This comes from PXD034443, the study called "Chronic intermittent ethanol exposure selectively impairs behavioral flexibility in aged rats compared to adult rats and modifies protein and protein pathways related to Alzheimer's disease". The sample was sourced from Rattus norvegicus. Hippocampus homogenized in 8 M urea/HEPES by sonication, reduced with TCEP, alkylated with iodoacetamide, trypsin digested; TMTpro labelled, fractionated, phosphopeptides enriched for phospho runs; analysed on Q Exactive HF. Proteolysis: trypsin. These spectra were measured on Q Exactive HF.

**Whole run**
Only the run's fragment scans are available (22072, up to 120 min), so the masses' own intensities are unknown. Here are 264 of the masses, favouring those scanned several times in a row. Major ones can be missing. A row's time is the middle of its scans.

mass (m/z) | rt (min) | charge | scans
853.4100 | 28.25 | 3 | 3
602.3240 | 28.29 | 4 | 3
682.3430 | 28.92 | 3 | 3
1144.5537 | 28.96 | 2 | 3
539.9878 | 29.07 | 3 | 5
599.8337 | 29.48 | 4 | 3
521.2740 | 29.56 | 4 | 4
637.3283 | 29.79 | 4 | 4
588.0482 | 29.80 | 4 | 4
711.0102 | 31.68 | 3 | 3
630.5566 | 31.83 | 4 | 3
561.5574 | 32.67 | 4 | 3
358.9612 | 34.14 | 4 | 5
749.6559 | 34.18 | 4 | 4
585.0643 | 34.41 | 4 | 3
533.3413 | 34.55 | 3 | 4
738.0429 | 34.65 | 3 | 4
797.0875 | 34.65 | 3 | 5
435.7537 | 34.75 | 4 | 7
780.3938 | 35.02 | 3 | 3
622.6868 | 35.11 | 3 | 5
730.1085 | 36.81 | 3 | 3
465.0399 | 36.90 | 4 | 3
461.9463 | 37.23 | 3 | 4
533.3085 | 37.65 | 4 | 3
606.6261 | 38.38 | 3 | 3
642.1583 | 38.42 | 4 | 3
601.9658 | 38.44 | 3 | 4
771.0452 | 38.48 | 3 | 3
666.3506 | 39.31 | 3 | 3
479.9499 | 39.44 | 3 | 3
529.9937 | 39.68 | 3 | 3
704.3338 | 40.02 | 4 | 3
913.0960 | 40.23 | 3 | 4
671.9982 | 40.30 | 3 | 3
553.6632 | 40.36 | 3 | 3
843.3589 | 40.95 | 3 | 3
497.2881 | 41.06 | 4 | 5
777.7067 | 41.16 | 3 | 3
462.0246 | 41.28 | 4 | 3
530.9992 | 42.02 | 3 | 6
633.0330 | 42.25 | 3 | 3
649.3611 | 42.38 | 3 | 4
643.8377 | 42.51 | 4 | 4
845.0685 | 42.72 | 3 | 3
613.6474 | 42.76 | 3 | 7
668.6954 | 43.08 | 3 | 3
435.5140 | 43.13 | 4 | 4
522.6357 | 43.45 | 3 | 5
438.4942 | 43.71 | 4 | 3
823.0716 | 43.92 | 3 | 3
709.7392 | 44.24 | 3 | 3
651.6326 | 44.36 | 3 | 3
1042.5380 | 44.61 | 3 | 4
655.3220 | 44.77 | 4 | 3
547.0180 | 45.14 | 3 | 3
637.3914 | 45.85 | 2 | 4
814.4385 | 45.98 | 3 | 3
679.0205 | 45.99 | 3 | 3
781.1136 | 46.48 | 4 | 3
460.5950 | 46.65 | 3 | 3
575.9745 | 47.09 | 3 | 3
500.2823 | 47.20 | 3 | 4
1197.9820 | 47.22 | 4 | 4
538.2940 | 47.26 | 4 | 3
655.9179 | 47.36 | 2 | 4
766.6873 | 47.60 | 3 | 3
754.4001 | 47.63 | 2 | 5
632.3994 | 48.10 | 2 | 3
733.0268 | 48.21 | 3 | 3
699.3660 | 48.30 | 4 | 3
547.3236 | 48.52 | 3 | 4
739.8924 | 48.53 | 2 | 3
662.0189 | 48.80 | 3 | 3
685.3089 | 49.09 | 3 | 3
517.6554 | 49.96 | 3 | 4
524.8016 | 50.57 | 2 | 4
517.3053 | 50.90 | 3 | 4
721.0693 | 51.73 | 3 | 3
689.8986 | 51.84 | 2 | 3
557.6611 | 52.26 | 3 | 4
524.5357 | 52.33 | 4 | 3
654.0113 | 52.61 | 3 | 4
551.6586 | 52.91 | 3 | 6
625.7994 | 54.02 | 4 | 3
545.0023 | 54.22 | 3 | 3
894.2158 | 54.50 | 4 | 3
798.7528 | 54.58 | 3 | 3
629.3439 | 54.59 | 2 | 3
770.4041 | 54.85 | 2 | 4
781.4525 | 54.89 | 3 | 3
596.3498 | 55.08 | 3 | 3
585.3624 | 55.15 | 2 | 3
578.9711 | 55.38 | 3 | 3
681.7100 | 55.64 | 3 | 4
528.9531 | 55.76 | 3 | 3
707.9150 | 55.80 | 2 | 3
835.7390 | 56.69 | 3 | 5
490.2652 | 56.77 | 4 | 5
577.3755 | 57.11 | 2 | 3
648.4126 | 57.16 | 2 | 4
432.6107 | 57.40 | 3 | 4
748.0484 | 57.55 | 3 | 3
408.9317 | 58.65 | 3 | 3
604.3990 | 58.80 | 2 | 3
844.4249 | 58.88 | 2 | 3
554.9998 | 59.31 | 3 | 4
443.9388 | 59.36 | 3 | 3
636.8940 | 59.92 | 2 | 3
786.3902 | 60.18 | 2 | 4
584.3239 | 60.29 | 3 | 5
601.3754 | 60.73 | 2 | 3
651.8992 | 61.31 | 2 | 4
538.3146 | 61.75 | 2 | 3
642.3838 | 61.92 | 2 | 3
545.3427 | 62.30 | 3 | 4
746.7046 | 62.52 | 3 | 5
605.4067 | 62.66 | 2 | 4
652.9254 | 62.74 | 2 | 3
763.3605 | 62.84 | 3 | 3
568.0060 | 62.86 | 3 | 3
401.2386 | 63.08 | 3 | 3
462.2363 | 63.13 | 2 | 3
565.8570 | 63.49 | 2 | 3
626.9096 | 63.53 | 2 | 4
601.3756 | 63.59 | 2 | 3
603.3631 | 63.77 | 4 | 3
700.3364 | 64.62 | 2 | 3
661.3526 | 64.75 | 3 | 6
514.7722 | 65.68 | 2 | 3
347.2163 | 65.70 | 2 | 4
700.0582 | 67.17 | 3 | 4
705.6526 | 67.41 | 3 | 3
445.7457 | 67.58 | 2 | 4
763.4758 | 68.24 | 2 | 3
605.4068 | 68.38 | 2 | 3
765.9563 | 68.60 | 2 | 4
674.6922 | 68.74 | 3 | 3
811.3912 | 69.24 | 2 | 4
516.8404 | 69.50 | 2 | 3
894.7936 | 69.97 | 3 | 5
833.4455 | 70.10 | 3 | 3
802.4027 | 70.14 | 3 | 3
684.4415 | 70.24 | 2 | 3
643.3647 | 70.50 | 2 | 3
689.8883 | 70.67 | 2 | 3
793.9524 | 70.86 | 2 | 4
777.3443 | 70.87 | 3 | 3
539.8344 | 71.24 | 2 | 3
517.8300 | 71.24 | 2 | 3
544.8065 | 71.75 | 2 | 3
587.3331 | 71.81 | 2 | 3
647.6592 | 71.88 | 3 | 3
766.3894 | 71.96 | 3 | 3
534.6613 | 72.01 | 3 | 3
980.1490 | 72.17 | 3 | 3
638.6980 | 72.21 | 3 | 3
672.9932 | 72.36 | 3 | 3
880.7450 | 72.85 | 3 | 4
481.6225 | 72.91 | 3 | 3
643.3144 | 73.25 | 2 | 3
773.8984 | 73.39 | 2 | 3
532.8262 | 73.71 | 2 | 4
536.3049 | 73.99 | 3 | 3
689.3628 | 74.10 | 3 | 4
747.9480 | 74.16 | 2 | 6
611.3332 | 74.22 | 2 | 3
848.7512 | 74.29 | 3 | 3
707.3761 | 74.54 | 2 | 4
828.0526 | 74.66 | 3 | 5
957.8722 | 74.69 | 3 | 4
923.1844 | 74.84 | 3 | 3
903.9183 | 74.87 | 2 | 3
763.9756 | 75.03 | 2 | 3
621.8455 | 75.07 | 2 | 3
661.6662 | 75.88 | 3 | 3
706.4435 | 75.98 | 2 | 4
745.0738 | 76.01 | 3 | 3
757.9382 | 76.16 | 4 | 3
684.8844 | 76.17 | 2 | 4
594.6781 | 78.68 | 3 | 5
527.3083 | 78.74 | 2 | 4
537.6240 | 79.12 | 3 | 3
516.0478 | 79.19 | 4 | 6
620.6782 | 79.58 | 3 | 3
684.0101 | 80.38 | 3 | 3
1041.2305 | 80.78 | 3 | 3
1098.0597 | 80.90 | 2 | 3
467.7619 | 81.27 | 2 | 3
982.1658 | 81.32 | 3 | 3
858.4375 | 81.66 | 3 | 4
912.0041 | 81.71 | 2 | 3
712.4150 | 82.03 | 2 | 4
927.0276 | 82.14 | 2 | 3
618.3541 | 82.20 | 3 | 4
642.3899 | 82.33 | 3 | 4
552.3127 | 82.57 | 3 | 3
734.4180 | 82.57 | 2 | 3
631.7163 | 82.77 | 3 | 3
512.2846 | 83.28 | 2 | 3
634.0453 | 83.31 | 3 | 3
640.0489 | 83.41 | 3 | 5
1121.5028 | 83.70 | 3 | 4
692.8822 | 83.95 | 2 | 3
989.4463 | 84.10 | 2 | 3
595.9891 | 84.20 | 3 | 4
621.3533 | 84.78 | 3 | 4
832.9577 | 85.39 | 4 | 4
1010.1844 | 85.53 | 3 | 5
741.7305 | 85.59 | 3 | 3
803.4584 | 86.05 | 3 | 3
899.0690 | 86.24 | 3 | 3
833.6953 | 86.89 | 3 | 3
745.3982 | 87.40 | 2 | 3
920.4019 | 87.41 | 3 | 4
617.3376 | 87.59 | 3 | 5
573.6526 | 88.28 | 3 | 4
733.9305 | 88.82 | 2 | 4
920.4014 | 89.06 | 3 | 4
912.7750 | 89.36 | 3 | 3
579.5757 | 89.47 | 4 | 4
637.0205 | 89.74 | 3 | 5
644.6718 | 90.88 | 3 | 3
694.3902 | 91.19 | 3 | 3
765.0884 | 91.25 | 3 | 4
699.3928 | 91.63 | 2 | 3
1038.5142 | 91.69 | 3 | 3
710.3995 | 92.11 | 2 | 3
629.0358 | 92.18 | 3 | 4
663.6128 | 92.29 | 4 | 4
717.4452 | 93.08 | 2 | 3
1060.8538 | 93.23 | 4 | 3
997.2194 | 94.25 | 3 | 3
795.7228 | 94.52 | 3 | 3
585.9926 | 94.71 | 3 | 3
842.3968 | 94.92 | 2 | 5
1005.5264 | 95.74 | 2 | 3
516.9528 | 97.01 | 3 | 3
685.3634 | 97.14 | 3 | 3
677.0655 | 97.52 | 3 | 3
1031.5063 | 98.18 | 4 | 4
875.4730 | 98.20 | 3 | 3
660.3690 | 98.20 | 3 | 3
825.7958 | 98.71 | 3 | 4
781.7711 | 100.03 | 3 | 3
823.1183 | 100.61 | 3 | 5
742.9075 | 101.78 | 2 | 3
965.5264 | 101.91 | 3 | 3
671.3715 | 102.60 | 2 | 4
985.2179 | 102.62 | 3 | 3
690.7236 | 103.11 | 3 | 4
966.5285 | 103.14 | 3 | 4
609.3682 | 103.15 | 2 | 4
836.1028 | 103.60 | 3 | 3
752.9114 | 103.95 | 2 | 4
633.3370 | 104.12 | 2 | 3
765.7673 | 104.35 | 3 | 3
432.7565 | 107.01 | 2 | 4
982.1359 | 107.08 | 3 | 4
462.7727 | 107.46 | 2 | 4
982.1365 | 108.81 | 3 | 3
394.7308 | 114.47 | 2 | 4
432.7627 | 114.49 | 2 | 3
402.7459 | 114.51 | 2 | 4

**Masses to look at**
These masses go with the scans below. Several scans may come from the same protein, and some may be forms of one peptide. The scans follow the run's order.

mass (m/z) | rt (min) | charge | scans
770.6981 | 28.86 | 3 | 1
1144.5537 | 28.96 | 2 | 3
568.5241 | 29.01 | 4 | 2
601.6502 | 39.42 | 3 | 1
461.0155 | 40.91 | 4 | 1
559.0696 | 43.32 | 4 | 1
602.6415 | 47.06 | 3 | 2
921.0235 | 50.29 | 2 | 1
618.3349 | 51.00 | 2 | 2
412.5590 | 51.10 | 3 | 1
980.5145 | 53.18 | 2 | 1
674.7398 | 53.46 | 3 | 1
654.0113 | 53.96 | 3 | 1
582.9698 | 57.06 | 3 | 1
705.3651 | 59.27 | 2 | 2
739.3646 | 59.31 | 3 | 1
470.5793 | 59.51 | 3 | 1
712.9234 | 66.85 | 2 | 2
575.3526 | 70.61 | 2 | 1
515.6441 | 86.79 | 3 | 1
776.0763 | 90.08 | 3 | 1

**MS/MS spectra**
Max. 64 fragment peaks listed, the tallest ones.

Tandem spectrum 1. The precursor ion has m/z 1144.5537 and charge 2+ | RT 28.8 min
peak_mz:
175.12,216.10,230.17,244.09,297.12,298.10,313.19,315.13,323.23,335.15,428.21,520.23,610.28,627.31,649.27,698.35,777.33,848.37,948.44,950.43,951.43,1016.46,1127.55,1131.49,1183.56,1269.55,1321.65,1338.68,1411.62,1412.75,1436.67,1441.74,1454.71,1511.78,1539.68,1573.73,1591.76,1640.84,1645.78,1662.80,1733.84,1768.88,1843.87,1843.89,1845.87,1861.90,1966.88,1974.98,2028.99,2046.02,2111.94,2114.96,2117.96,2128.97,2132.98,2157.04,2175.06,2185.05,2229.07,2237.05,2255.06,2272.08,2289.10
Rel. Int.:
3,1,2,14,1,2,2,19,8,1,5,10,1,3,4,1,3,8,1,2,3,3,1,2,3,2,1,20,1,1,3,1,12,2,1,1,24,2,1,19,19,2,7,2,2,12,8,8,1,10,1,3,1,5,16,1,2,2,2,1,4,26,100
Matches:
  (tmtpro)-NEAIQAAHDSVAQEGQC(cam)R (0.90)
Protein: Ubiquitin carboxyl-terminal hydrolase isozyme L1 (Uchl1, Q00981)
Marked peaks: 175.12 (y(1)), 335.15 (y(2)), 520.23 (y(4)), 649.27 (y(5)), 777.33 (y(6)), 848.37 (y(7)), 1016.46 (y(9)-H2O), 1131.49 (y(10)-H2O), 1511.78 (b(12)), 1768.88 (b(14))

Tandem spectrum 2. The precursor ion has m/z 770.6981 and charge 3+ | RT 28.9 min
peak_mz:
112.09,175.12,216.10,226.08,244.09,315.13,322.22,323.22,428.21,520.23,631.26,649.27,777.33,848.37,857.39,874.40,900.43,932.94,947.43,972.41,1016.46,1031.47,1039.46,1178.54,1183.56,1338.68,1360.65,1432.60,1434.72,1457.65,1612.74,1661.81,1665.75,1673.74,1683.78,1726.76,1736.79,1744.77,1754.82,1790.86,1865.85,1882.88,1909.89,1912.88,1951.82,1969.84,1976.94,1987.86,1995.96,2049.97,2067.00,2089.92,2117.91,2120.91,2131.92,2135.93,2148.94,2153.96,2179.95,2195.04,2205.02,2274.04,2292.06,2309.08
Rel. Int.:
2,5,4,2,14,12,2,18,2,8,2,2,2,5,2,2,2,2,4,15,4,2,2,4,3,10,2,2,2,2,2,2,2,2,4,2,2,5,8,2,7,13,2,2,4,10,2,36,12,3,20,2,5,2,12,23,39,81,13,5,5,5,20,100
Matches:
  (tmtpro)-NEAIQAAHDSVAQEGQC(cam)R with a sodium ion in place of a proton (+21.982 Da); the site is not settled (0.40)
Protein: Ubiquitin carboxyl-terminal hydrolase isozyme L1 (Uchl1, Q00981), if the peptide is right
Marked peaks: 112.09 (immonium R-NH3), 175.12 (y(1)), 520.23 (y(4)), 631.26 (y(5)-H2O), 649.27 (y(5)), 777.33 (y(6)), 848.37 (y(7)), 947.43 (y(8)), 1016.46 (y(9)-H2O), 1661.81 (b(13)), 1790.86 (b(14))

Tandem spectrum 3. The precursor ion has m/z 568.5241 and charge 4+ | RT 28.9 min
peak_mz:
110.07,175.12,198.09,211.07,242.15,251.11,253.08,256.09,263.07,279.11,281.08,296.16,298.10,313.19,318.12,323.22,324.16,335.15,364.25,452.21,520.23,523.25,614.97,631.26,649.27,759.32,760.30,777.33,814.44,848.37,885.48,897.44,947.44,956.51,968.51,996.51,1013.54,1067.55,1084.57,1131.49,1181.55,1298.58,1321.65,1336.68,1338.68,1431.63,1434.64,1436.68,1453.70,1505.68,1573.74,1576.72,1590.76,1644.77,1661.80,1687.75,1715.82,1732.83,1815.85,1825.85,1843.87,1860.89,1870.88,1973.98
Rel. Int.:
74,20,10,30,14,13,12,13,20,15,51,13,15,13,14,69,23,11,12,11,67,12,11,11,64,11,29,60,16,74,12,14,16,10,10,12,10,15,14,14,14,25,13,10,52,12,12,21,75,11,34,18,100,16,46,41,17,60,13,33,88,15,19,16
Matches:
  (tmtpro)-N(-nh3)EAIQAAHDSVAQEGQC(cam)R (0.25)
  (tmtpro)-NEAIQ(-nh3)AAHDSVAQEGQC(cam)R (0.10)
These differ only in where the modification sits.
Protein: Ubiquitin carboxyl-terminal hydrolase isozyme L1 (Uchl1, Q00981), if the peptide is right
Marked peaks, taking the likeliest candidate: 110.07 (immonium H), 175.12 (y(1)), 313.19 (internal-AIQ), 318.12 (y(2)-NH3), 335.15 (y(2)), 520.23 (y(4)), 631.26 (y(5)-H2O), 649.27 (y(5)), 759.32 (y(6)-H2O), 760.30 (y(6)-NH3), 777.33 (y(6)), 848.37 (y(7)), 947.44 (y(8)), 1131.49 (y(10)-H2O)

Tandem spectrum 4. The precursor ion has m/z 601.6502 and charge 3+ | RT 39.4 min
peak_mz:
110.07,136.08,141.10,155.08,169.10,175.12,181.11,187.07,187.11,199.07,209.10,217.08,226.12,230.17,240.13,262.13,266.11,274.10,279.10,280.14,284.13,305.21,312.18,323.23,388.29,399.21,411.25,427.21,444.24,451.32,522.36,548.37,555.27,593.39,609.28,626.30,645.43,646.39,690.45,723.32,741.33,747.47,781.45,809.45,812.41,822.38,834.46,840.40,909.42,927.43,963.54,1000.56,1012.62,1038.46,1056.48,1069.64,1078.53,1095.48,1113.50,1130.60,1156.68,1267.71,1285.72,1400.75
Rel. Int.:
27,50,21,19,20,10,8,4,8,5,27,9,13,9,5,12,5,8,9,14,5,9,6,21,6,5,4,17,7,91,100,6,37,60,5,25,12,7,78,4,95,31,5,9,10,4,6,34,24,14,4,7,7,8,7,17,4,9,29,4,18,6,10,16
Matches:
  HAAFQADVSEGPAAK(tmtpro) (0.99)
Protein: (3R)-3-hydroxyacyl-CoA dehydrogenase (Hsd17b8, Q6MGB5)
Marked peaks: 110.07 (immonium H), 141.10 (internal-PA-CO), 155.08 (internal-GP), 169.10 (internal-PA), 181.11 (a(2)), 187.07 (internal-AD), 187.11 (internal-VS), 199.07 (internal-SE-H2O), 209.10 (b(2)), 217.08 (internal-SE), 226.12 (internal-GPA), 240.13 (internal-PAA), 262.13 (b(3)-H2O), 266.11 (internal-EGP-H2O), 274.10 (internal-SEG), 280.14 (b(3)), 284.13 (internal-EGP), 305.21 (intact tag), 399.21 (a(4)), 427.21 (b(4)), 451.32 (y(1)), 522.36 (y(2)), 555.27 (b(5)), 593.39 (y(3)), 609.28 (b(6)-NH3), 626.30 (b(6)), 690.45 (y(4)), 723.32 (b(7)-H2O), 741.33 (b(7)), 747.47 (y(5)), 812.41 (a(8)), 822.38 (b(8)-H2O), 840.40 (b(8)), 909.42 (b(9)-H2O), 927.43 (b(9)), 963.54 (y(7)), 1038.46 (b(10)-H2O), 1056.48 (b(10)), 1095.48 (b(11)-H2O), 1113.50 (b(11))

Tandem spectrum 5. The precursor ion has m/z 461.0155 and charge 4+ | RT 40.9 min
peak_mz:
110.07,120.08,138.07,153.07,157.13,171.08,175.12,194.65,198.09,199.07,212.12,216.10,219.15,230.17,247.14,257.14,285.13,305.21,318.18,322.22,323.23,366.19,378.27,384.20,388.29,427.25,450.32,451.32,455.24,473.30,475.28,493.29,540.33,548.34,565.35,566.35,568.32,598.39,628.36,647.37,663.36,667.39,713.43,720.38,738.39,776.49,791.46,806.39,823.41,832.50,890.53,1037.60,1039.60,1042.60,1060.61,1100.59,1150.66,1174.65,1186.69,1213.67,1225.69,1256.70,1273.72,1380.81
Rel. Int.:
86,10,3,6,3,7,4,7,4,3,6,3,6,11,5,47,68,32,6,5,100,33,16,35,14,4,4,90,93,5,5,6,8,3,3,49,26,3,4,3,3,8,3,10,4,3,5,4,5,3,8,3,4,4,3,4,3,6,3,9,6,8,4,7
Matches:
  (tmtpro)-HFVALSTNTDK(tmtpro) (0.90)
Protein: Glucose-6-phosphate isomerase (Gpi, Q6P6V0)
Marked peaks: 110.07 (immonium H), 120.08 (immonium F), 305.21 (intact tag), 318.18 (internal-FVA), 451.32 (y(1)), 548.34 (y(2)-H2O), 566.35 (y(2)), 667.39 (y(3)), 1042.60 (b(7)-H2O), 1060.61 (b(7)), 1174.65 (b(8))

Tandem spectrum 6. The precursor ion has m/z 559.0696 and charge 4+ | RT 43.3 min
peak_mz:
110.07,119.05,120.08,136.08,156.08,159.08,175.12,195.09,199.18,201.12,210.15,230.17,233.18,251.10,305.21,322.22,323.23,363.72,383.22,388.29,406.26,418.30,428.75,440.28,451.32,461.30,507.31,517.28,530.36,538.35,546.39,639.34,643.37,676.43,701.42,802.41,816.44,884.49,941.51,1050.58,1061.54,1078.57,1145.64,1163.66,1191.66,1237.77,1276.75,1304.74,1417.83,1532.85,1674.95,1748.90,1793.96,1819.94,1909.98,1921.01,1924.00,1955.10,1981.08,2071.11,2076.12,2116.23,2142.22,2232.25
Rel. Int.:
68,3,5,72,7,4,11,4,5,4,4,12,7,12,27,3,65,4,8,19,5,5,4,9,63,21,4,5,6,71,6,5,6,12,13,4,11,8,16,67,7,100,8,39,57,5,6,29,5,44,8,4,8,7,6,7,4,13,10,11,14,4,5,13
Matches:
  (tmtpro)-LNTNHGHILLDYSK(tmtpro) (0.99)
Protein: Glucose-6-phosphate isomerase (Gpi, Q6P6V0)
Marked peaks: 110.07 (immonium H), 136.08 (immonium Y), 195.09 (internal-HG), 251.10 (internal-YS), 305.21 (intact tag), 418.30 (b(1)), 451.32 (y(1)), 538.35 (y(2)), 701.42 (y(3)), 816.44 (y(4)), 884.49 (b(5)), 941.51 (b(6)), 1050.58 (a(7)), 1061.54 (b(7)-NH3), 1078.57 (b(7)), 1163.66 (a(8)), 1191.66 (b(8)), 1276.75 (a(9)), 1304.74 (b(9)), 1417.83 (b(10)), 1532.85 (b(11))

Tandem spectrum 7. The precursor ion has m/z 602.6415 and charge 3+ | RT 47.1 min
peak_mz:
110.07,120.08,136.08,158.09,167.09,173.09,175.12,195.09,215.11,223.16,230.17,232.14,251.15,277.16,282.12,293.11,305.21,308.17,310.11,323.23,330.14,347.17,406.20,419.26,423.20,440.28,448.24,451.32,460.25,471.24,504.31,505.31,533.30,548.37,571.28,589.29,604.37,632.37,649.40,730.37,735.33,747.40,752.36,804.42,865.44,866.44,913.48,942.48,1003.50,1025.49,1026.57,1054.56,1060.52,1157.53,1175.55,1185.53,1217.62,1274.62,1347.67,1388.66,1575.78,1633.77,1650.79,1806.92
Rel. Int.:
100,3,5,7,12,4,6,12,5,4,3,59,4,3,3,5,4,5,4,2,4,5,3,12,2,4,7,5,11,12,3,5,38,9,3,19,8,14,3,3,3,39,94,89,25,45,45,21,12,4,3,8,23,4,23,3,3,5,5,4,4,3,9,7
Matches:
  (tmtpro)-NNVDGHLYELDGR (0.99)
Protein: Ubiquitin carboxyl-terminal hydrolase isozyme L1 (Uchl1, Q00981)
Marked peaks: 110.07 (immonium H), 136.08 (immonium Y), 158.09 (y(1)-NH3), 167.09 (internal-GH-CO), 175.12 (y(1)), 195.09 (internal-GH), 215.11 (y(2)-NH3), 223.16 (internal-HL-CO), 232.14 (y(2)), 251.15 (internal-HL), 277.16 (internal-LY), 293.11 (internal-YE), 305.21 (intact tag), 308.17 (internal-GHL), 310.11 (internal-DGH), 330.14 (y(3)-NH3), 347.17 (y(3)), 406.20 (internal-LYE), 419.26 (b(1)), 423.20 (internal-DGHL), 460.25 (y(4)), 471.24 (b(6)²⁺), 505.31 (a(2)), 533.30 (b(2)), 571.28 (y(5)-H2O), 589.29 (y(5)), 604.37 (a(3)), 632.37 (b(3)), 735.33 (y(6)-NH3), 747.40 (b(4)), 752.36 (y(6)), 804.42 (b(5)), 865.44 (y(7)), 1026.57 (a(7)), 1054.56 (b(7)), 1217.62 (b(8))

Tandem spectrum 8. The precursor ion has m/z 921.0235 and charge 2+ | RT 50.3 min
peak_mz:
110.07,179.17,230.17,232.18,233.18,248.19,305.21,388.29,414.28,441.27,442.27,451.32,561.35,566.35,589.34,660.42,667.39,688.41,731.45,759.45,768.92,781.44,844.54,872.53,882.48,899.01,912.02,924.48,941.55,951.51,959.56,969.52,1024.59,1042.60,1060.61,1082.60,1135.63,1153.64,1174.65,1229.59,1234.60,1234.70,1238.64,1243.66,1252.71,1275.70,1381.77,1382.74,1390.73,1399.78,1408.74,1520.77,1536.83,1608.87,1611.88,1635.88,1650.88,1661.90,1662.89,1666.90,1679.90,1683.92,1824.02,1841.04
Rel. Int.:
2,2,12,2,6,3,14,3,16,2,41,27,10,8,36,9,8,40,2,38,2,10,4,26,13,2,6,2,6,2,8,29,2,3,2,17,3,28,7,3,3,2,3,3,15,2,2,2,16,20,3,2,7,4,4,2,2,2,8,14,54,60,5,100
The same neutral mass as scan 5, in a different charge state, but 9 min later. Shared peaks include that scan's b(7), b(8), y(1), y(2) and y(3).
Matches:
  (tmtpro)-HFVALSTNTDK(tmtpro) (0.99)
Protein: Glucose-6-phosphate isomerase (Gpi, Q6P6V0)
Marked peaks: 110.07 (immonium H), 305.21 (intact tag), 414.28 (a(1)), 442.27 (b(1)), 451.32 (y(1)), 561.35 (a(2)), 566.35 (y(2)), 589.34 (b(2)), 660.42 (a(3)), 667.39 (y(3)), 688.41 (b(3)), 731.45 (a(4)), 759.45 (b(4)), 781.44 (y(4)), 844.54 (a(5)), 872.53 (b(5)), 882.48 (y(5)), 912.02 (prec-H2O²⁺), 941.55 (b(6)-H2O), 951.51 (y(6)-H2O), 959.56 (b(6)), 969.52 (y(6)), 1042.60 (b(7)-H2O), 1060.61 (b(7)), 1082.60 (y(7)), 1135.63 (y(8)-H2O), 1153.64 (y(8)), 1174.65 (b(8)), 1234.70 (y(9)-H2O), 1252.71 (y(9)), 1275.70 (b(9)), 1381.77 (y(10)-H2O), 1382.74 (y(10)-NH3), 1390.73 (b(10)), 1399.78 (y(10)), 1841.04 (prec)

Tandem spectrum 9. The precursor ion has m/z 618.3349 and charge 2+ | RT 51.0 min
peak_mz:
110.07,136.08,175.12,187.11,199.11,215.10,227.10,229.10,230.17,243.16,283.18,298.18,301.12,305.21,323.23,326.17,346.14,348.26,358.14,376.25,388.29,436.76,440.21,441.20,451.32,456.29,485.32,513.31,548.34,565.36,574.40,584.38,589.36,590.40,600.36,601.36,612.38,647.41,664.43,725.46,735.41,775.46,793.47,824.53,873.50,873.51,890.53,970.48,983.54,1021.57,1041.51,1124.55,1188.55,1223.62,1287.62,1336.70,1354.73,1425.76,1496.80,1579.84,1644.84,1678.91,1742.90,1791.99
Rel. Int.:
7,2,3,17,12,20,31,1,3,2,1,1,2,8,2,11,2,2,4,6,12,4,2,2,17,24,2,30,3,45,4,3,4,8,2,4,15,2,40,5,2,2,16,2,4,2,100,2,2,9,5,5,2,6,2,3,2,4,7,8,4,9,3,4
Matches:
  DVMPEVNK(tmtpro) (0.99)
Protein: Glucose-6-phosphate isomerase (Gpi, Q6P6V0)
Marked peaks: 187.11 (a(2)), 199.11 (internal-PE-CO), 215.10 (b(2)), 227.10 (internal-PE), 229.10 (internal-MP), 305.21 (intact tag), 326.17 (internal-PEV), 346.14 (b(3)), 358.14 (internal-MPE), 436.76 (y(5)-H2O²⁺), 440.21 (internal-PEVN), 451.32 (y(1)), 548.34 (y(2)-NH3), 565.36 (y(2)), 647.41 (y(3)-NH3), 664.43 (y(3)), 775.46 (y(4)-H2O), 793.47 (y(4)), 873.50 (y(5)-NH3), 890.53 (y(5)), 1021.57 (y(6))

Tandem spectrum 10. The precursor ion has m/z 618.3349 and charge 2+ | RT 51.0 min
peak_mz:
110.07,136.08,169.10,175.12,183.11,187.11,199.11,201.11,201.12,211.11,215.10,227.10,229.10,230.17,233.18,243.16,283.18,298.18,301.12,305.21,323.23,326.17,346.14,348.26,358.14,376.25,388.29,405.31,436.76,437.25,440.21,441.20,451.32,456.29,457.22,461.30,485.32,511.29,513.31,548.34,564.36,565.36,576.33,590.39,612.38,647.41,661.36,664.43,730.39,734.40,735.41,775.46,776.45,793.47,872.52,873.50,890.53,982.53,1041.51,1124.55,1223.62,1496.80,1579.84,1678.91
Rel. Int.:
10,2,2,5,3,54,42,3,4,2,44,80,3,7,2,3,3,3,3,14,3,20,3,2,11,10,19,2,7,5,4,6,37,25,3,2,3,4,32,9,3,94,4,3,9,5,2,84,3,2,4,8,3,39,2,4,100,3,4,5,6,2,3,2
The same precursor as scan 9 and at about the same time. The peaks in common include scan 9's b(2), b(3), y(1), y(2), y(3), y(4) and y(5).
Matches:
  DVMPEVNK(tmtpro) (0.99)
Protein: Glucose-6-phosphate isomerase (Gpi, Q6P6V0)
Marked peaks: 187.11 (a(2)), 199.11 (internal-PE-CO), 201.11 (internal-MP-CO), 215.10 (b(2)), 227.10 (internal-PE), 229.10 (internal-MP), 305.21 (intact tag), 326.17 (internal-PEV), 346.14 (b(3)), 358.14 (internal-MPE), 436.76 (y(5)-H2O²⁺), 437.25 (y(5)-NH3²⁺), 440.21 (internal-PEVN), 451.32 (y(1)), 511.29 (y(6)²⁺), 548.34 (y(2)-NH3), 565.36 (y(2)), 647.41 (y(3)-NH3), 664.43 (y(3)), 775.46 (y(4)-H2O), 776.45 (y(4)-NH3), 793.47 (y(4)), 872.52 (y(5)-H2O), 873.50 (y(5)-NH3), 890.53 (y(5))

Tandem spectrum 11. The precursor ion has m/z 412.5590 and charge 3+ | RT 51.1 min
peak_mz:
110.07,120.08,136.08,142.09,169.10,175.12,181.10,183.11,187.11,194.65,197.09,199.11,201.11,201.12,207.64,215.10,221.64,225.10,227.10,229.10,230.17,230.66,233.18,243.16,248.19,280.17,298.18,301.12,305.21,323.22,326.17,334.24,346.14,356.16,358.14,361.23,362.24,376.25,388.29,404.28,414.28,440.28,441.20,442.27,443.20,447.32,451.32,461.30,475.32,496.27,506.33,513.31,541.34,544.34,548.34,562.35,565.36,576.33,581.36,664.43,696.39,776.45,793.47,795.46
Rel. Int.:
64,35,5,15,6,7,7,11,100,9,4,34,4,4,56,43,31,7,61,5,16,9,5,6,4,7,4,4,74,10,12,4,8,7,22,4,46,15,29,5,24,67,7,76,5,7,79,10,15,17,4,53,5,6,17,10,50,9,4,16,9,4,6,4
The same neutral mass as scan 9, at another charge and at about the same time. Shared peaks include that scan's b(2), b(3), y(1), y(2), y(3) and y(4).
Matches:
  DVMPEVNK(tmtpro) (0.99)
Protein: Glucose-6-phosphate isomerase (Gpi, Q6P6V0)
Marked peaks: 187.11 (a(2)), 197.09 (b(2)-H2O), 215.10 (b(2)), 305.21 (intact tag), 326.17 (internal-PEV), 346.14 (b(3)), 358.14 (internal-MPE), 443.20 (b(4)), 451.32 (y(1)), 548.34 (y(2)-NH3), 565.36 (y(2)), 664.43 (y(3)), 776.45 (y(4)-NH3), 793.47 (y(4))

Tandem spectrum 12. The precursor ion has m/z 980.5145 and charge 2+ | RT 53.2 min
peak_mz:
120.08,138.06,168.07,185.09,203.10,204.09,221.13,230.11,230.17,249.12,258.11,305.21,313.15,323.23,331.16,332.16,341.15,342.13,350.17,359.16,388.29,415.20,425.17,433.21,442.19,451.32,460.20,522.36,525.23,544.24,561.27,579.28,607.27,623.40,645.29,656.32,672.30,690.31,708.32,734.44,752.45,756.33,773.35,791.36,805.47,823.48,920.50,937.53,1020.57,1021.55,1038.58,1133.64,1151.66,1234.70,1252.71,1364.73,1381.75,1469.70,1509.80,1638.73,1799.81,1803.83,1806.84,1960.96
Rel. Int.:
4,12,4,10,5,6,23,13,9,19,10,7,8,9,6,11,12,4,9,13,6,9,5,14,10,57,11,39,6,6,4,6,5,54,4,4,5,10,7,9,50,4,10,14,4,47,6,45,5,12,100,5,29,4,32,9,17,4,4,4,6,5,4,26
Matches:
  TFTTQETITNAETAK(tmtpro) (0.99)
Protein: Glucose-6-phosphate isomerase (Gpi, Q6P6V0)
Marked peaks: 120.08 (immonium F), 185.09 (internal-TT-H2O), 203.10 (internal-TT), 221.13 (a(2)), 230.11 (internal-TQ), 249.12 (b(2)), 258.11 (internal-QE), 305.21 (intact tag), 313.15 (internal-TTQ-H2O), 331.16 (internal-TTQ), 332.16 (b(3)-H2O), 341.15 (internal-TQE-H2O), 350.17 (b(3)), 359.16 (internal-TQE), 433.21 (b(4)-H2O), 451.32 (y(1)), 460.20 (internal-TTQE), 522.36 (y(2)), 561.27 (b(5)-H2O), 579.28 (b(5)), 623.40 (y(3)), 690.31 (b(6)-H2O), 708.32 (b(6)), 734.44 (y(4)-H2O), 752.45 (y(4)), 791.36 (b(7)-H2O), 805.47 (y(5)-H2O), 823.48 (y(5)), 920.50 (y(6)-NH3), 937.53 (y(6)), 1020.57 (y(7)-H2O), 1021.55 (y(7)-NH3), 1038.58 (y(7)), 1133.64 (y(8)-H2O), 1151.66 (y(8)), 1234.70 (y(9)-H2O), 1252.71 (y(9)), 1364.73 (y(10)-NH3), 1381.75 (y(10)), 1509.80 (y(11))

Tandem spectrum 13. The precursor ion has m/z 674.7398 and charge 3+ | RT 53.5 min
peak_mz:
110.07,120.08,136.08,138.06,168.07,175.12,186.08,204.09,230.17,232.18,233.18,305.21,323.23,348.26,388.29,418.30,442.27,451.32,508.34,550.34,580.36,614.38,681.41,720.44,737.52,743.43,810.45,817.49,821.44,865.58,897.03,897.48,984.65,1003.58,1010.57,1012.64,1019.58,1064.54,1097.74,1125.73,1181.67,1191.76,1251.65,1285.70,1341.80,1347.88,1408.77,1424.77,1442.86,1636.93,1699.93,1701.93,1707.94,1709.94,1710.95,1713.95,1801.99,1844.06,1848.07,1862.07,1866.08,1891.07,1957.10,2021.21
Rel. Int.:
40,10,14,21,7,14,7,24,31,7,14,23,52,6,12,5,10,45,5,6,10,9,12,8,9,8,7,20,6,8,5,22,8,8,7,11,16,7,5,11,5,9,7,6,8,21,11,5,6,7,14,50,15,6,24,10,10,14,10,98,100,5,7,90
Matches:
  (tmtpro)-K(tmtpro)QFLSETEK(tmtpro) (0.99)
Protein: Ubiquitin carboxyl-terminal hydrolase isozyme L1 (Uchl1, Q00981)
Marked peaks: 120.08 (immonium F), 305.21 (intact tag), 451.32 (y(1)), 580.36 (y(2)), 681.41 (y(3)), 737.52 (b(1)), 810.45 (y(4)), 865.58 (b(2)), 897.48 (y(5)), 984.65 (a(3)), 1010.57 (y(6)), 1012.64 (b(3)), 1097.74 (a(4)), 1125.73 (b(4)), 1285.70 (y(8)), 1341.80 (b(6)), 1442.86 (b(7))

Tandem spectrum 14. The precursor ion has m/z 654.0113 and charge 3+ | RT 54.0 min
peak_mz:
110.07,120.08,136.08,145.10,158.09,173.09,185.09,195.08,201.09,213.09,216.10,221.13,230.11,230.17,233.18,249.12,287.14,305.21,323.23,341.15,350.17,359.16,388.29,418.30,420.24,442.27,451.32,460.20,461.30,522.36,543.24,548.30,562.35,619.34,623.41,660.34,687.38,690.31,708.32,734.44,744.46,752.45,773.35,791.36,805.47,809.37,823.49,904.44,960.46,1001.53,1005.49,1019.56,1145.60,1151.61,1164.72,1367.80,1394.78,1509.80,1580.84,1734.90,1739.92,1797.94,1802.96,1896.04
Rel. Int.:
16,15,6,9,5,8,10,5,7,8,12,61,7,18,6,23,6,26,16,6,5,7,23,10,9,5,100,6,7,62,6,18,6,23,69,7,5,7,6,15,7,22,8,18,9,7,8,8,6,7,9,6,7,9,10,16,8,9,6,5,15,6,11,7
Same neutral mass as scan 12, in a different charge state. Recurring here: that scan's b(3), b(6), y(1), y(2), y(3), y(4), y(5) and y(11).
Matches:
  TFTTQETITNAETAK(tmtpro) (0.99)
Protein: Glucose-6-phosphate isomerase (Gpi, Q6P6V0)
Marked peaks: 120.08 (immonium F), 145.10 (internal-TA-CO), 173.09 (internal-TA), 201.09 (internal-AE), 216.10 (internal-TN), 221.13 (a(2)), 230.11 (internal-TQ), 249.12 (b(2)), 287.14 (internal-TNA), 305.21 (intact tag), 341.15 (internal-TQE-H2O), 350.17 (b(3)), 359.16 (internal-TQE), 451.32 (y(1)), 460.20 (internal-TTQE), 522.36 (y(2)), 623.41 (y(3)), 690.31 (b(6)-H2O), 708.32 (b(6)), 734.44 (y(4)-H2O), 752.45 (y(4)), 791.36 (b(7)-H2O), 805.47 (y(5)-H2O), 809.37 (b(7)), 823.49 (y(5)), 904.44 (b(8)-H2O), 1005.49 (b(9)-H2O), 1509.80 (y(11))

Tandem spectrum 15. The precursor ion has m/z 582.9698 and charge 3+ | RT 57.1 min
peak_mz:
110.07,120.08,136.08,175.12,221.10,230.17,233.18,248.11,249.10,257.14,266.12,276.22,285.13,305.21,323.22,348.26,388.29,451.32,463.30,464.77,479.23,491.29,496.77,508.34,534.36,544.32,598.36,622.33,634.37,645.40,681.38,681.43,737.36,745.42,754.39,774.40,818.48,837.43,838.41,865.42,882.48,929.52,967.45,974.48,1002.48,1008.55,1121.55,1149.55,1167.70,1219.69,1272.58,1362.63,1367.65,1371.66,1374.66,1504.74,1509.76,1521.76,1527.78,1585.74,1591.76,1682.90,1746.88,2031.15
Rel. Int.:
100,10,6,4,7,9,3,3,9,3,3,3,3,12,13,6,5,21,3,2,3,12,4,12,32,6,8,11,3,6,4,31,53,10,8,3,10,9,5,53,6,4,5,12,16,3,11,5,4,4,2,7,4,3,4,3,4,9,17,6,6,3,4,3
Matches:
  (tmtpro)-WMDQHFM(ox)K(tmtpro) (0.99)
Protein: Glucose-6-phosphate isomerase (Gpi, Q6P6V0)
Marked peaks: 110.07 (immonium H), 120.08 (immonium F), 257.14 (internal-HF-CO), 266.12 (internal-QH), 285.13 (internal-HF), 305.21 (intact tag), 451.32 (y(1)), 463.30 (a(1)), 491.29 (b(1)), 534.36 (y(2)-CH4SO), 598.36 (y(2)), 622.33 (b(2)), 681.43 (y(3)-CH4SO), 737.36 (b(3)), 745.42 (y(3)), 818.48 (y(4)-CH4SO), 837.43 (a(4)), 865.42 (b(4)), 882.48 (y(4)), 974.48 (a(5)), 1002.48 (b(5)), 1121.55 (a(6)), 1149.55 (b(6)), 1746.88 (prec)

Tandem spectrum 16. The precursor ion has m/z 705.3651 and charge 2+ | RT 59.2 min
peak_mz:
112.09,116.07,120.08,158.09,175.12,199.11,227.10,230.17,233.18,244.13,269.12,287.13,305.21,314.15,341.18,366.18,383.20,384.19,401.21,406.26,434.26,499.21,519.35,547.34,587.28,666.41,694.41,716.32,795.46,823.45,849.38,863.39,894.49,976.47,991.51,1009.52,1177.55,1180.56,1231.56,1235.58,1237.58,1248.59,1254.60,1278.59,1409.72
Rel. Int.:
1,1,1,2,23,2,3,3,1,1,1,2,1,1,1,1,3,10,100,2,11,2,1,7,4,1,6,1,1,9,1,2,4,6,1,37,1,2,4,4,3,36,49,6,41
Matches:
  (tmtpro)-ELFEADPER (0.99)
Protein: Glucose-6-phosphate isomerase (Gpi, Q6P6V0)
Marked peaks: 112.09 (immonium R-NH3), 120.08 (immonium F), 158.09 (y(1)-NH3), 175.12 (y(1)), 199.11 (internal-PE-CO), 227.10 (internal-PE), 287.13 (y(2)-NH3), 305.21 (intact tag), 383.20 (y(3)-H2O), 384.19 (y(3)-NH3), 401.21 (y(3)), 406.26 (a(1)), 434.26 (b(1)), 499.21 (y(4)-NH3), 519.35 (a(2)), 547.34 (b(2)), 587.28 (y(5)), 666.41 (a(3)), 694.41 (b(3)), 716.32 (y(6)), 795.46 (a(4)), 823.45 (b(4)), 863.39 (y(7)), 894.49 (b(5)), 976.47 (y(8)), 991.51 (b(6)-H2O), 1009.52 (b(6)), 1409.72 (prec)

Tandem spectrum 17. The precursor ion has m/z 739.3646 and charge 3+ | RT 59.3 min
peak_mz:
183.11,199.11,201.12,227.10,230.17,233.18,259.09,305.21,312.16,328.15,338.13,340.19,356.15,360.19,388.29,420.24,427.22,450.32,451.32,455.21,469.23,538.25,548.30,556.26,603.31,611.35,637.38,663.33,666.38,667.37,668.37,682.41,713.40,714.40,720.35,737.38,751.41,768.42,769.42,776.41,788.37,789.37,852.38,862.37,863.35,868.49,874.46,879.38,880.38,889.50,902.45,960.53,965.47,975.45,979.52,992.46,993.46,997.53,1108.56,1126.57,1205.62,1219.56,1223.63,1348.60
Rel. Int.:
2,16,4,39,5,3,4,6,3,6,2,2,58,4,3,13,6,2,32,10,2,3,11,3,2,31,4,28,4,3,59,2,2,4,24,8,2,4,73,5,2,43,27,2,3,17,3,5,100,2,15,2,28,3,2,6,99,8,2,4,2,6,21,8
Matches:
  (tmtpro)-DQDGC(cam)LPEEVTGC(cam)K(tmtpro) (0.99)
Protein: Acyl-CoA-binding domain-containing protein 6 (Acbd6, Q5RJK8)
Marked peaks: 183.11 (internal-VT-H2O), 199.11 (internal-PE-CO), 201.12 (internal-VT), 227.10 (internal-PE), 259.09 (internal-EE), 305.21 (intact tag), 338.13 (internal-PEE-H2O), 340.19 (internal-LPE), 356.15 (internal-PEE), 420.24 (b(1)), 451.32 (y(1)), 455.21 (internal-PEEV), 469.23 (internal-LPEE), 548.30 (b(2)), 556.26 (internal-PEEVT), 603.31 (y(8)-H2O²⁺), 611.35 (y(2)), 663.33 (b(3)), 668.37 (y(3)), 720.35 (b(4)), 751.41 (y(4)-H2O), 769.42 (y(4)), 852.38 (a(5)), 862.37 (b(5)-H2O), 863.35 (b(5)-NH3), 868.49 (y(5)), 880.38 (b(5)), 965.47 (a(6)), 975.45 (b(6)-H2O), 979.52 (y(6)-H2O), 993.46 (b(6)), 997.53 (y(6)), 1108.56 (y(7)-H2O), 1126.57 (y(7)), 1205.62 (y(8)-H2O), 1219.56 (b(8)), 1223.63 (y(8)), 1348.60 (b(9))
Probably mixed in: (tmtpro)-VEQDLAM(ox)GTDAEGEK(tmtpro), charge 3, m/z 739.71; its peaks: 637.38 (y(3)), 776.41 (b(4)), 889.50 (b(5)), 960.53 (b(6))

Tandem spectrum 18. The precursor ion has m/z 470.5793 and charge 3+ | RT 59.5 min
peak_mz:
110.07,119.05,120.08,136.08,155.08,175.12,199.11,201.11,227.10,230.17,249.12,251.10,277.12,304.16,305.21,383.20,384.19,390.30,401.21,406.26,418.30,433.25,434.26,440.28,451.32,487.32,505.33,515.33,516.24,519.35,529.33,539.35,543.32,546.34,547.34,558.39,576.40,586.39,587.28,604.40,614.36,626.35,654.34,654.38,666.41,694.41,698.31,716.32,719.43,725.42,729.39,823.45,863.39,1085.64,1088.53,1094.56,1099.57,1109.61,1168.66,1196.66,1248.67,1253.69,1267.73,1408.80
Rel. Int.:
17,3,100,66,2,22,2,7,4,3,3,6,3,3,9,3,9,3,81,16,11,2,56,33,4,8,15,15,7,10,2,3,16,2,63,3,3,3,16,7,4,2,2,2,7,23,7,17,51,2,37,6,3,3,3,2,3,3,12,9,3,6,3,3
Same neutral mass as scan 16, at another charge and at about the same time. Recurring here: that scan's b(2), b(3), b(4), y(1), y(3), y(5), y(6) and y(7).
Matches:
  (tmtpro)-ELFEADPER (0.99)
Protein: Glucose-6-phosphate isomerase (Gpi, Q6P6V0)
Marked peaks: 120.08 (immonium F), 175.12 (y(1)), 199.11 (internal-PE-CO), 201.11 (y(3)²⁺), 227.10 (internal-PE), 249.12 (internal-FE-CO), 277.12 (internal-FE), 304.16 (y(2)), 305.21 (intact tag), 383.20 (y(3)-H2O), 384.19 (y(3)-NH3), 401.21 (y(3)), 406.26 (a(1)), 434.26 (b(1)), 516.24 (y(4)), 519.35 (a(2)), 529.33 (b(2)-H2O), 547.34 (b(2)), 587.28 (y(5)), 666.41 (a(3)), 694.41 (b(3)), 698.31 (y(6)-H2O), 716.32 (y(6)), 823.45 (b(4)), 863.39 (y(7))

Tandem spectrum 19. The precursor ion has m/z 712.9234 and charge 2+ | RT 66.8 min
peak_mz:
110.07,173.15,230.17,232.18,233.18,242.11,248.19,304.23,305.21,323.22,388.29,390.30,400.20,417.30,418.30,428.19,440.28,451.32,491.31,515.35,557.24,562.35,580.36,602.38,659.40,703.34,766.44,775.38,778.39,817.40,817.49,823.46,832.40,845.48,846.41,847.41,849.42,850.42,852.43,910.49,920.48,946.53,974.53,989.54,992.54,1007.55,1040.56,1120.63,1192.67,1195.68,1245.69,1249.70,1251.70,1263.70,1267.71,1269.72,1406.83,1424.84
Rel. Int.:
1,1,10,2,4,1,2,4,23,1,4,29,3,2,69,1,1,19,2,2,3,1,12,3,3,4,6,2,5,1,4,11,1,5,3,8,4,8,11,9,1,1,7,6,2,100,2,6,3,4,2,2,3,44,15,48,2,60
Matches:
  (tmtpro)-LPSGWEK(tmtpro) (0.99)
Protein: Peptidyl-prolyl cis-trans isomerase (Pin1, B0BNL2)
Marked peaks: 242.11 (internal-PSG), 305.21 (intact tag), 390.30 (a(1)), 418.30 (b(1)), 428.19 (internal-PSGW), 451.32 (y(1)), 515.35 (b(2)), 557.24 (internal-PSGWE), 562.35 (y(2)-H2O), 580.36 (y(2)), 602.38 (b(3)), 659.40 (b(4)), 766.44 (y(3)), 817.49 (a(5)), 823.46 (y(4)), 845.48 (b(5)), 910.49 (y(5)), 946.53 (a(6)), 974.53 (b(6)), 989.54 (y(6)-H2O), 1007.55 (y(6)), 1424.84 (prec)

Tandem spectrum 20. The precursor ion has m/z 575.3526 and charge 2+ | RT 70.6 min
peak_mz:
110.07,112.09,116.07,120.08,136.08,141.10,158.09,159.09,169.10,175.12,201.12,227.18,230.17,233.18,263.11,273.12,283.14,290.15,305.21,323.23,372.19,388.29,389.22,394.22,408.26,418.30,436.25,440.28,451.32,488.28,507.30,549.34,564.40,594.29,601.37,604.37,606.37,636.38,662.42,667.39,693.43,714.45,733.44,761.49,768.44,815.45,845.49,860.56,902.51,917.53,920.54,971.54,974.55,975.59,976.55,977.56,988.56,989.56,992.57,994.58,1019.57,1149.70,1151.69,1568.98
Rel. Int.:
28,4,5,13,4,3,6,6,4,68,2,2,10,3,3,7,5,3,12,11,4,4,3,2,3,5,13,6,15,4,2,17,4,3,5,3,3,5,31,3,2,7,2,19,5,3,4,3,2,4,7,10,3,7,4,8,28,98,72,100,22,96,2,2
Matches:
  (tmtpro)-MILVVDR (0.99)
Protein: Laminin subunit alpha-4 (Lama4, F1LTF8)
Marked peaks: 112.09 (immonium R-NH3), 158.09 (y(1)-NH3), 175.12 (y(1)), 273.12 (y(2)-NH3), 290.15 (y(2)), 305.21 (intact tag), 372.19 (y(3)-NH3), 389.22 (y(3)), 408.26 (a(1)), 436.25 (b(1)), 488.28 (y(4)), 549.34 (b(2)), 601.37 (y(5)), 662.42 (b(3)), 714.45 (y(6)), 761.49 (b(4)), 860.56 (b(5)), 975.59 (b(6)), 1149.70 (prec)

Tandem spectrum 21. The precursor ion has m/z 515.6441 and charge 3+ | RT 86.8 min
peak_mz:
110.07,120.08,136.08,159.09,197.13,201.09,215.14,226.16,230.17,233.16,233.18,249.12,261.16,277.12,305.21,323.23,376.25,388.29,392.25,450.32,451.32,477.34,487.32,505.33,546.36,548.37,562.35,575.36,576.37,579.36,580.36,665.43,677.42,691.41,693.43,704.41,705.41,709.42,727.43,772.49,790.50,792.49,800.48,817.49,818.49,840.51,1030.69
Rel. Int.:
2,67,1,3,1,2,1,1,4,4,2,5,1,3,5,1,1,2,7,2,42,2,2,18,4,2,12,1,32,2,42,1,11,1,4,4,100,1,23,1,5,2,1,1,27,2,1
Matches:
  (tmtpro)-SLAELFEK(tmtpro) (0.99)
Protein: Acyl-CoA-binding domain-containing protein 6 (Acbd6, Q5RJK8)
Marked peaks: 120.08 (immonium F), 201.09 (internal-AE), 226.16 (y(1)²⁺), 233.16 (internal-LF-CO), 249.12 (internal-FE-CO), 261.16 (internal-LF), 277.12 (internal-FE), 305.21 (intact tag), 392.25 (b(1)), 451.32 (y(1)), 477.34 (a(2)), 487.32 (b(2)-H2O), 505.33 (b(2)), 548.37 (a(3)), 562.35 (y(2)-H2O), 576.37 (b(3)), 580.36 (y(2)), 677.42 (a(4)), 705.41 (b(4)), 709.42 (y(3)-H2O), 727.43 (y(3)), 790.50 (a(5)), 800.48 (b(5)-H2O), 818.49 (b(5)), 840.51 (y(4))

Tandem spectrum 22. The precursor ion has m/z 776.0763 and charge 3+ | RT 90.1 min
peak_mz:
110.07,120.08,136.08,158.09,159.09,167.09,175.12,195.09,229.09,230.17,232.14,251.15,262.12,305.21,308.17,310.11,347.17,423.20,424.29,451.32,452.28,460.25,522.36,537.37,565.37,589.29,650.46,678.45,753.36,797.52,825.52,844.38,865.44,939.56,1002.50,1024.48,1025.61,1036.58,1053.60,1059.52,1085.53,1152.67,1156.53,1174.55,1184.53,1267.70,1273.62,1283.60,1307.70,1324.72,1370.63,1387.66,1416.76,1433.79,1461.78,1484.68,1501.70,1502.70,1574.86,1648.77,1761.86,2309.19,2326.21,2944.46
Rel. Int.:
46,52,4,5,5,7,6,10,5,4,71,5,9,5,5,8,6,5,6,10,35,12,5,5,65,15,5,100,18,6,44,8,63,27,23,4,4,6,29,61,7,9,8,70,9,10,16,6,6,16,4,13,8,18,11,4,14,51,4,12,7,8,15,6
Relative to scan 7, the neutral mass is about 520.30 Da heavier. Recurring here: scan 7's y(1), y(2), y(3), y(4), y(5) and y(7). Shifted by that mass: scan 7's b(1) to 939.56 (b(5) here), b(2) to 1053.60 (b(6) here), b(3) to 1152.67 (b(7) here), b(4) to 1267.70 (b(8) here), b(5) to 1324.72 (b(9) here).
Matches:
  (tmtpro)-FILFNNVDGHLYELDGR (0.99)
Protein: Ubiquitin carboxyl-terminal hydrolase isozyme L1 (Uchl1, Q00981)
Marked peaks: 110.07 (immonium H), 120.08 (immonium F), 136.08 (immonium Y), 158.09 (y(1)-NH3), 167.09 (internal-GH-CO), 175.12 (y(1)), 195.09 (internal-GH), 229.09 (internal-NN), 232.14 (y(2)), 251.15 (internal-HL), 262.12 (internal-FN), 305.21 (intact tag), 308.17 (internal-GHL), 310.11 (internal-DGH), 347.17 (y(3)), 423.20 (internal-DGHL), 424.29 (a(1)), 452.28 (b(1)), 460.25 (y(4)), 537.37 (a(2)), 565.37 (b(2)), 589.29 (y(5)), 650.46 (a(3)), 678.45 (b(3)), 797.52 (a(4)), 825.52 (b(4)), 865.44 (y(7)), 939.56 (b(5)), 1002.50 (y(8)), 1025.61 (a(6)), 1036.58 (b(6)-NH3), 1053.60 (b(6)), 1059.52 (y(9)), 1152.67 (b(7)), 1156.53 (y(10)-H2O), 1174.55 (y(10)), 1267.70 (b(8)), 1273.62 (y(11)), 1307.70 (b(9)-NH3), 1324.72 (b(9)), 1370.63 (y(12)-NH3), 1387.66 (y(12)), 1433.79 (a(10)), 1461.78 (b(10)), 1484.68 (y(13)-NH3), 1501.70 (y(13)), 1574.86 (b(11)), 1648.77 (y(14)), 1761.86 (y(15)), 2326.21 (prec)

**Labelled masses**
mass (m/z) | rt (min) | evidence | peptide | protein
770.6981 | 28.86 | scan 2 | (tmtpro)-NEAIQAAHDSVAQEGQC(cam)R plus a sodium ion in place of a proton (+21.982 Da), site not determined (only a guess) | Uchl1, if the peptide is right
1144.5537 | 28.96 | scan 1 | (tmtpro)-NEAIQAAHDSVAQEGQC(cam)R | Uchl1
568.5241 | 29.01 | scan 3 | (tmtpro)-N(-nh3)EAIQAAHDSVAQEGQC(cam)R (only a guess) | Uchl1, if the peptide is right
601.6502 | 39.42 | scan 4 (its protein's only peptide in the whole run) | HAAFQADVSEGPAAK(tmtpro) | Hsd17b8 (rests on one peptide)
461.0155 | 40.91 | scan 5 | (tmtpro)-HFVALSTNTDK(tmtpro) | Gpi
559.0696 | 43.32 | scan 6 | (tmtpro)-LNTNHGHILLDYSK(tmtpro) | Gpi
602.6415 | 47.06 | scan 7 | (tmtpro)-NNVDGHLYELDGR | Uchl1
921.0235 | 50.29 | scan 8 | (tmtpro)-HFVALSTNTDK(tmtpro) | Gpi
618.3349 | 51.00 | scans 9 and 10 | DVMPEVNK(tmtpro) | Gpi
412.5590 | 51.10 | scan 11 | DVMPEVNK(tmtpro) | Gpi
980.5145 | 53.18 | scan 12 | TFTTQETITNAETAK(tmtpro) | Gpi
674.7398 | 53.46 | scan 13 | (tmtpro)-K(tmtpro)QFLSETEK(tmtpro) | Uchl1
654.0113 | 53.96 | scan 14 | TFTTQETITNAETAK(tmtpro) | Gpi
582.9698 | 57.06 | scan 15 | (tmtpro)-WMDQHFM(ox)K(tmtpro) | Gpi
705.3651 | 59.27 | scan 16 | (tmtpro)-ELFEADPER | Gpi
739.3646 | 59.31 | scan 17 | (tmtpro)-DQDGC(cam)LPEEVTGC(cam)K(tmtpro) | Acbd6
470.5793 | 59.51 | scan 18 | (tmtpro)-ELFEADPER | Gpi
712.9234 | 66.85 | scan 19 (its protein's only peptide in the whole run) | (tmtpro)-LPSGWEK(tmtpro) | Pin1 (rests on one peptide)
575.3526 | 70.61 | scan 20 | (tmtpro)-MILVVDR | Lama4
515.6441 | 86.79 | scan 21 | (tmtpro)-SLAELFEK(tmtpro) | Acbd6
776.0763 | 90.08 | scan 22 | (tmtpro)-FILFNNVDGHLYELDGR | Uchl1

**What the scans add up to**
- Scans 1, 7, 13 and 22: 4 peptides of Ubiquitin carboxyl-terminal hydrolase isozyme L1 (Uchl1, Q00981). These scans cover residues 115-123, 136-153 and 162-178 of its 223 residues. Scans 2 and 3 may belong here too.
- Scans 5, 6, 8, 9, 10, 11, 12, 14, 15, 16 and 18: 6 peptides of Glucose-6-phosphate isomerase (Gpi, Q6P6V0). These scans cover residues 28-36, 44-57, 117-124, 212-226, 242-252 and 302-309 of its 558 residues.
- Scans 17 and 21: 2 peptides of Acyl-CoA-binding domain-containing protein 6 (Acbd6, Q5RJK8). These scans cover residues 41-48 and 255-268 of its 282 residues.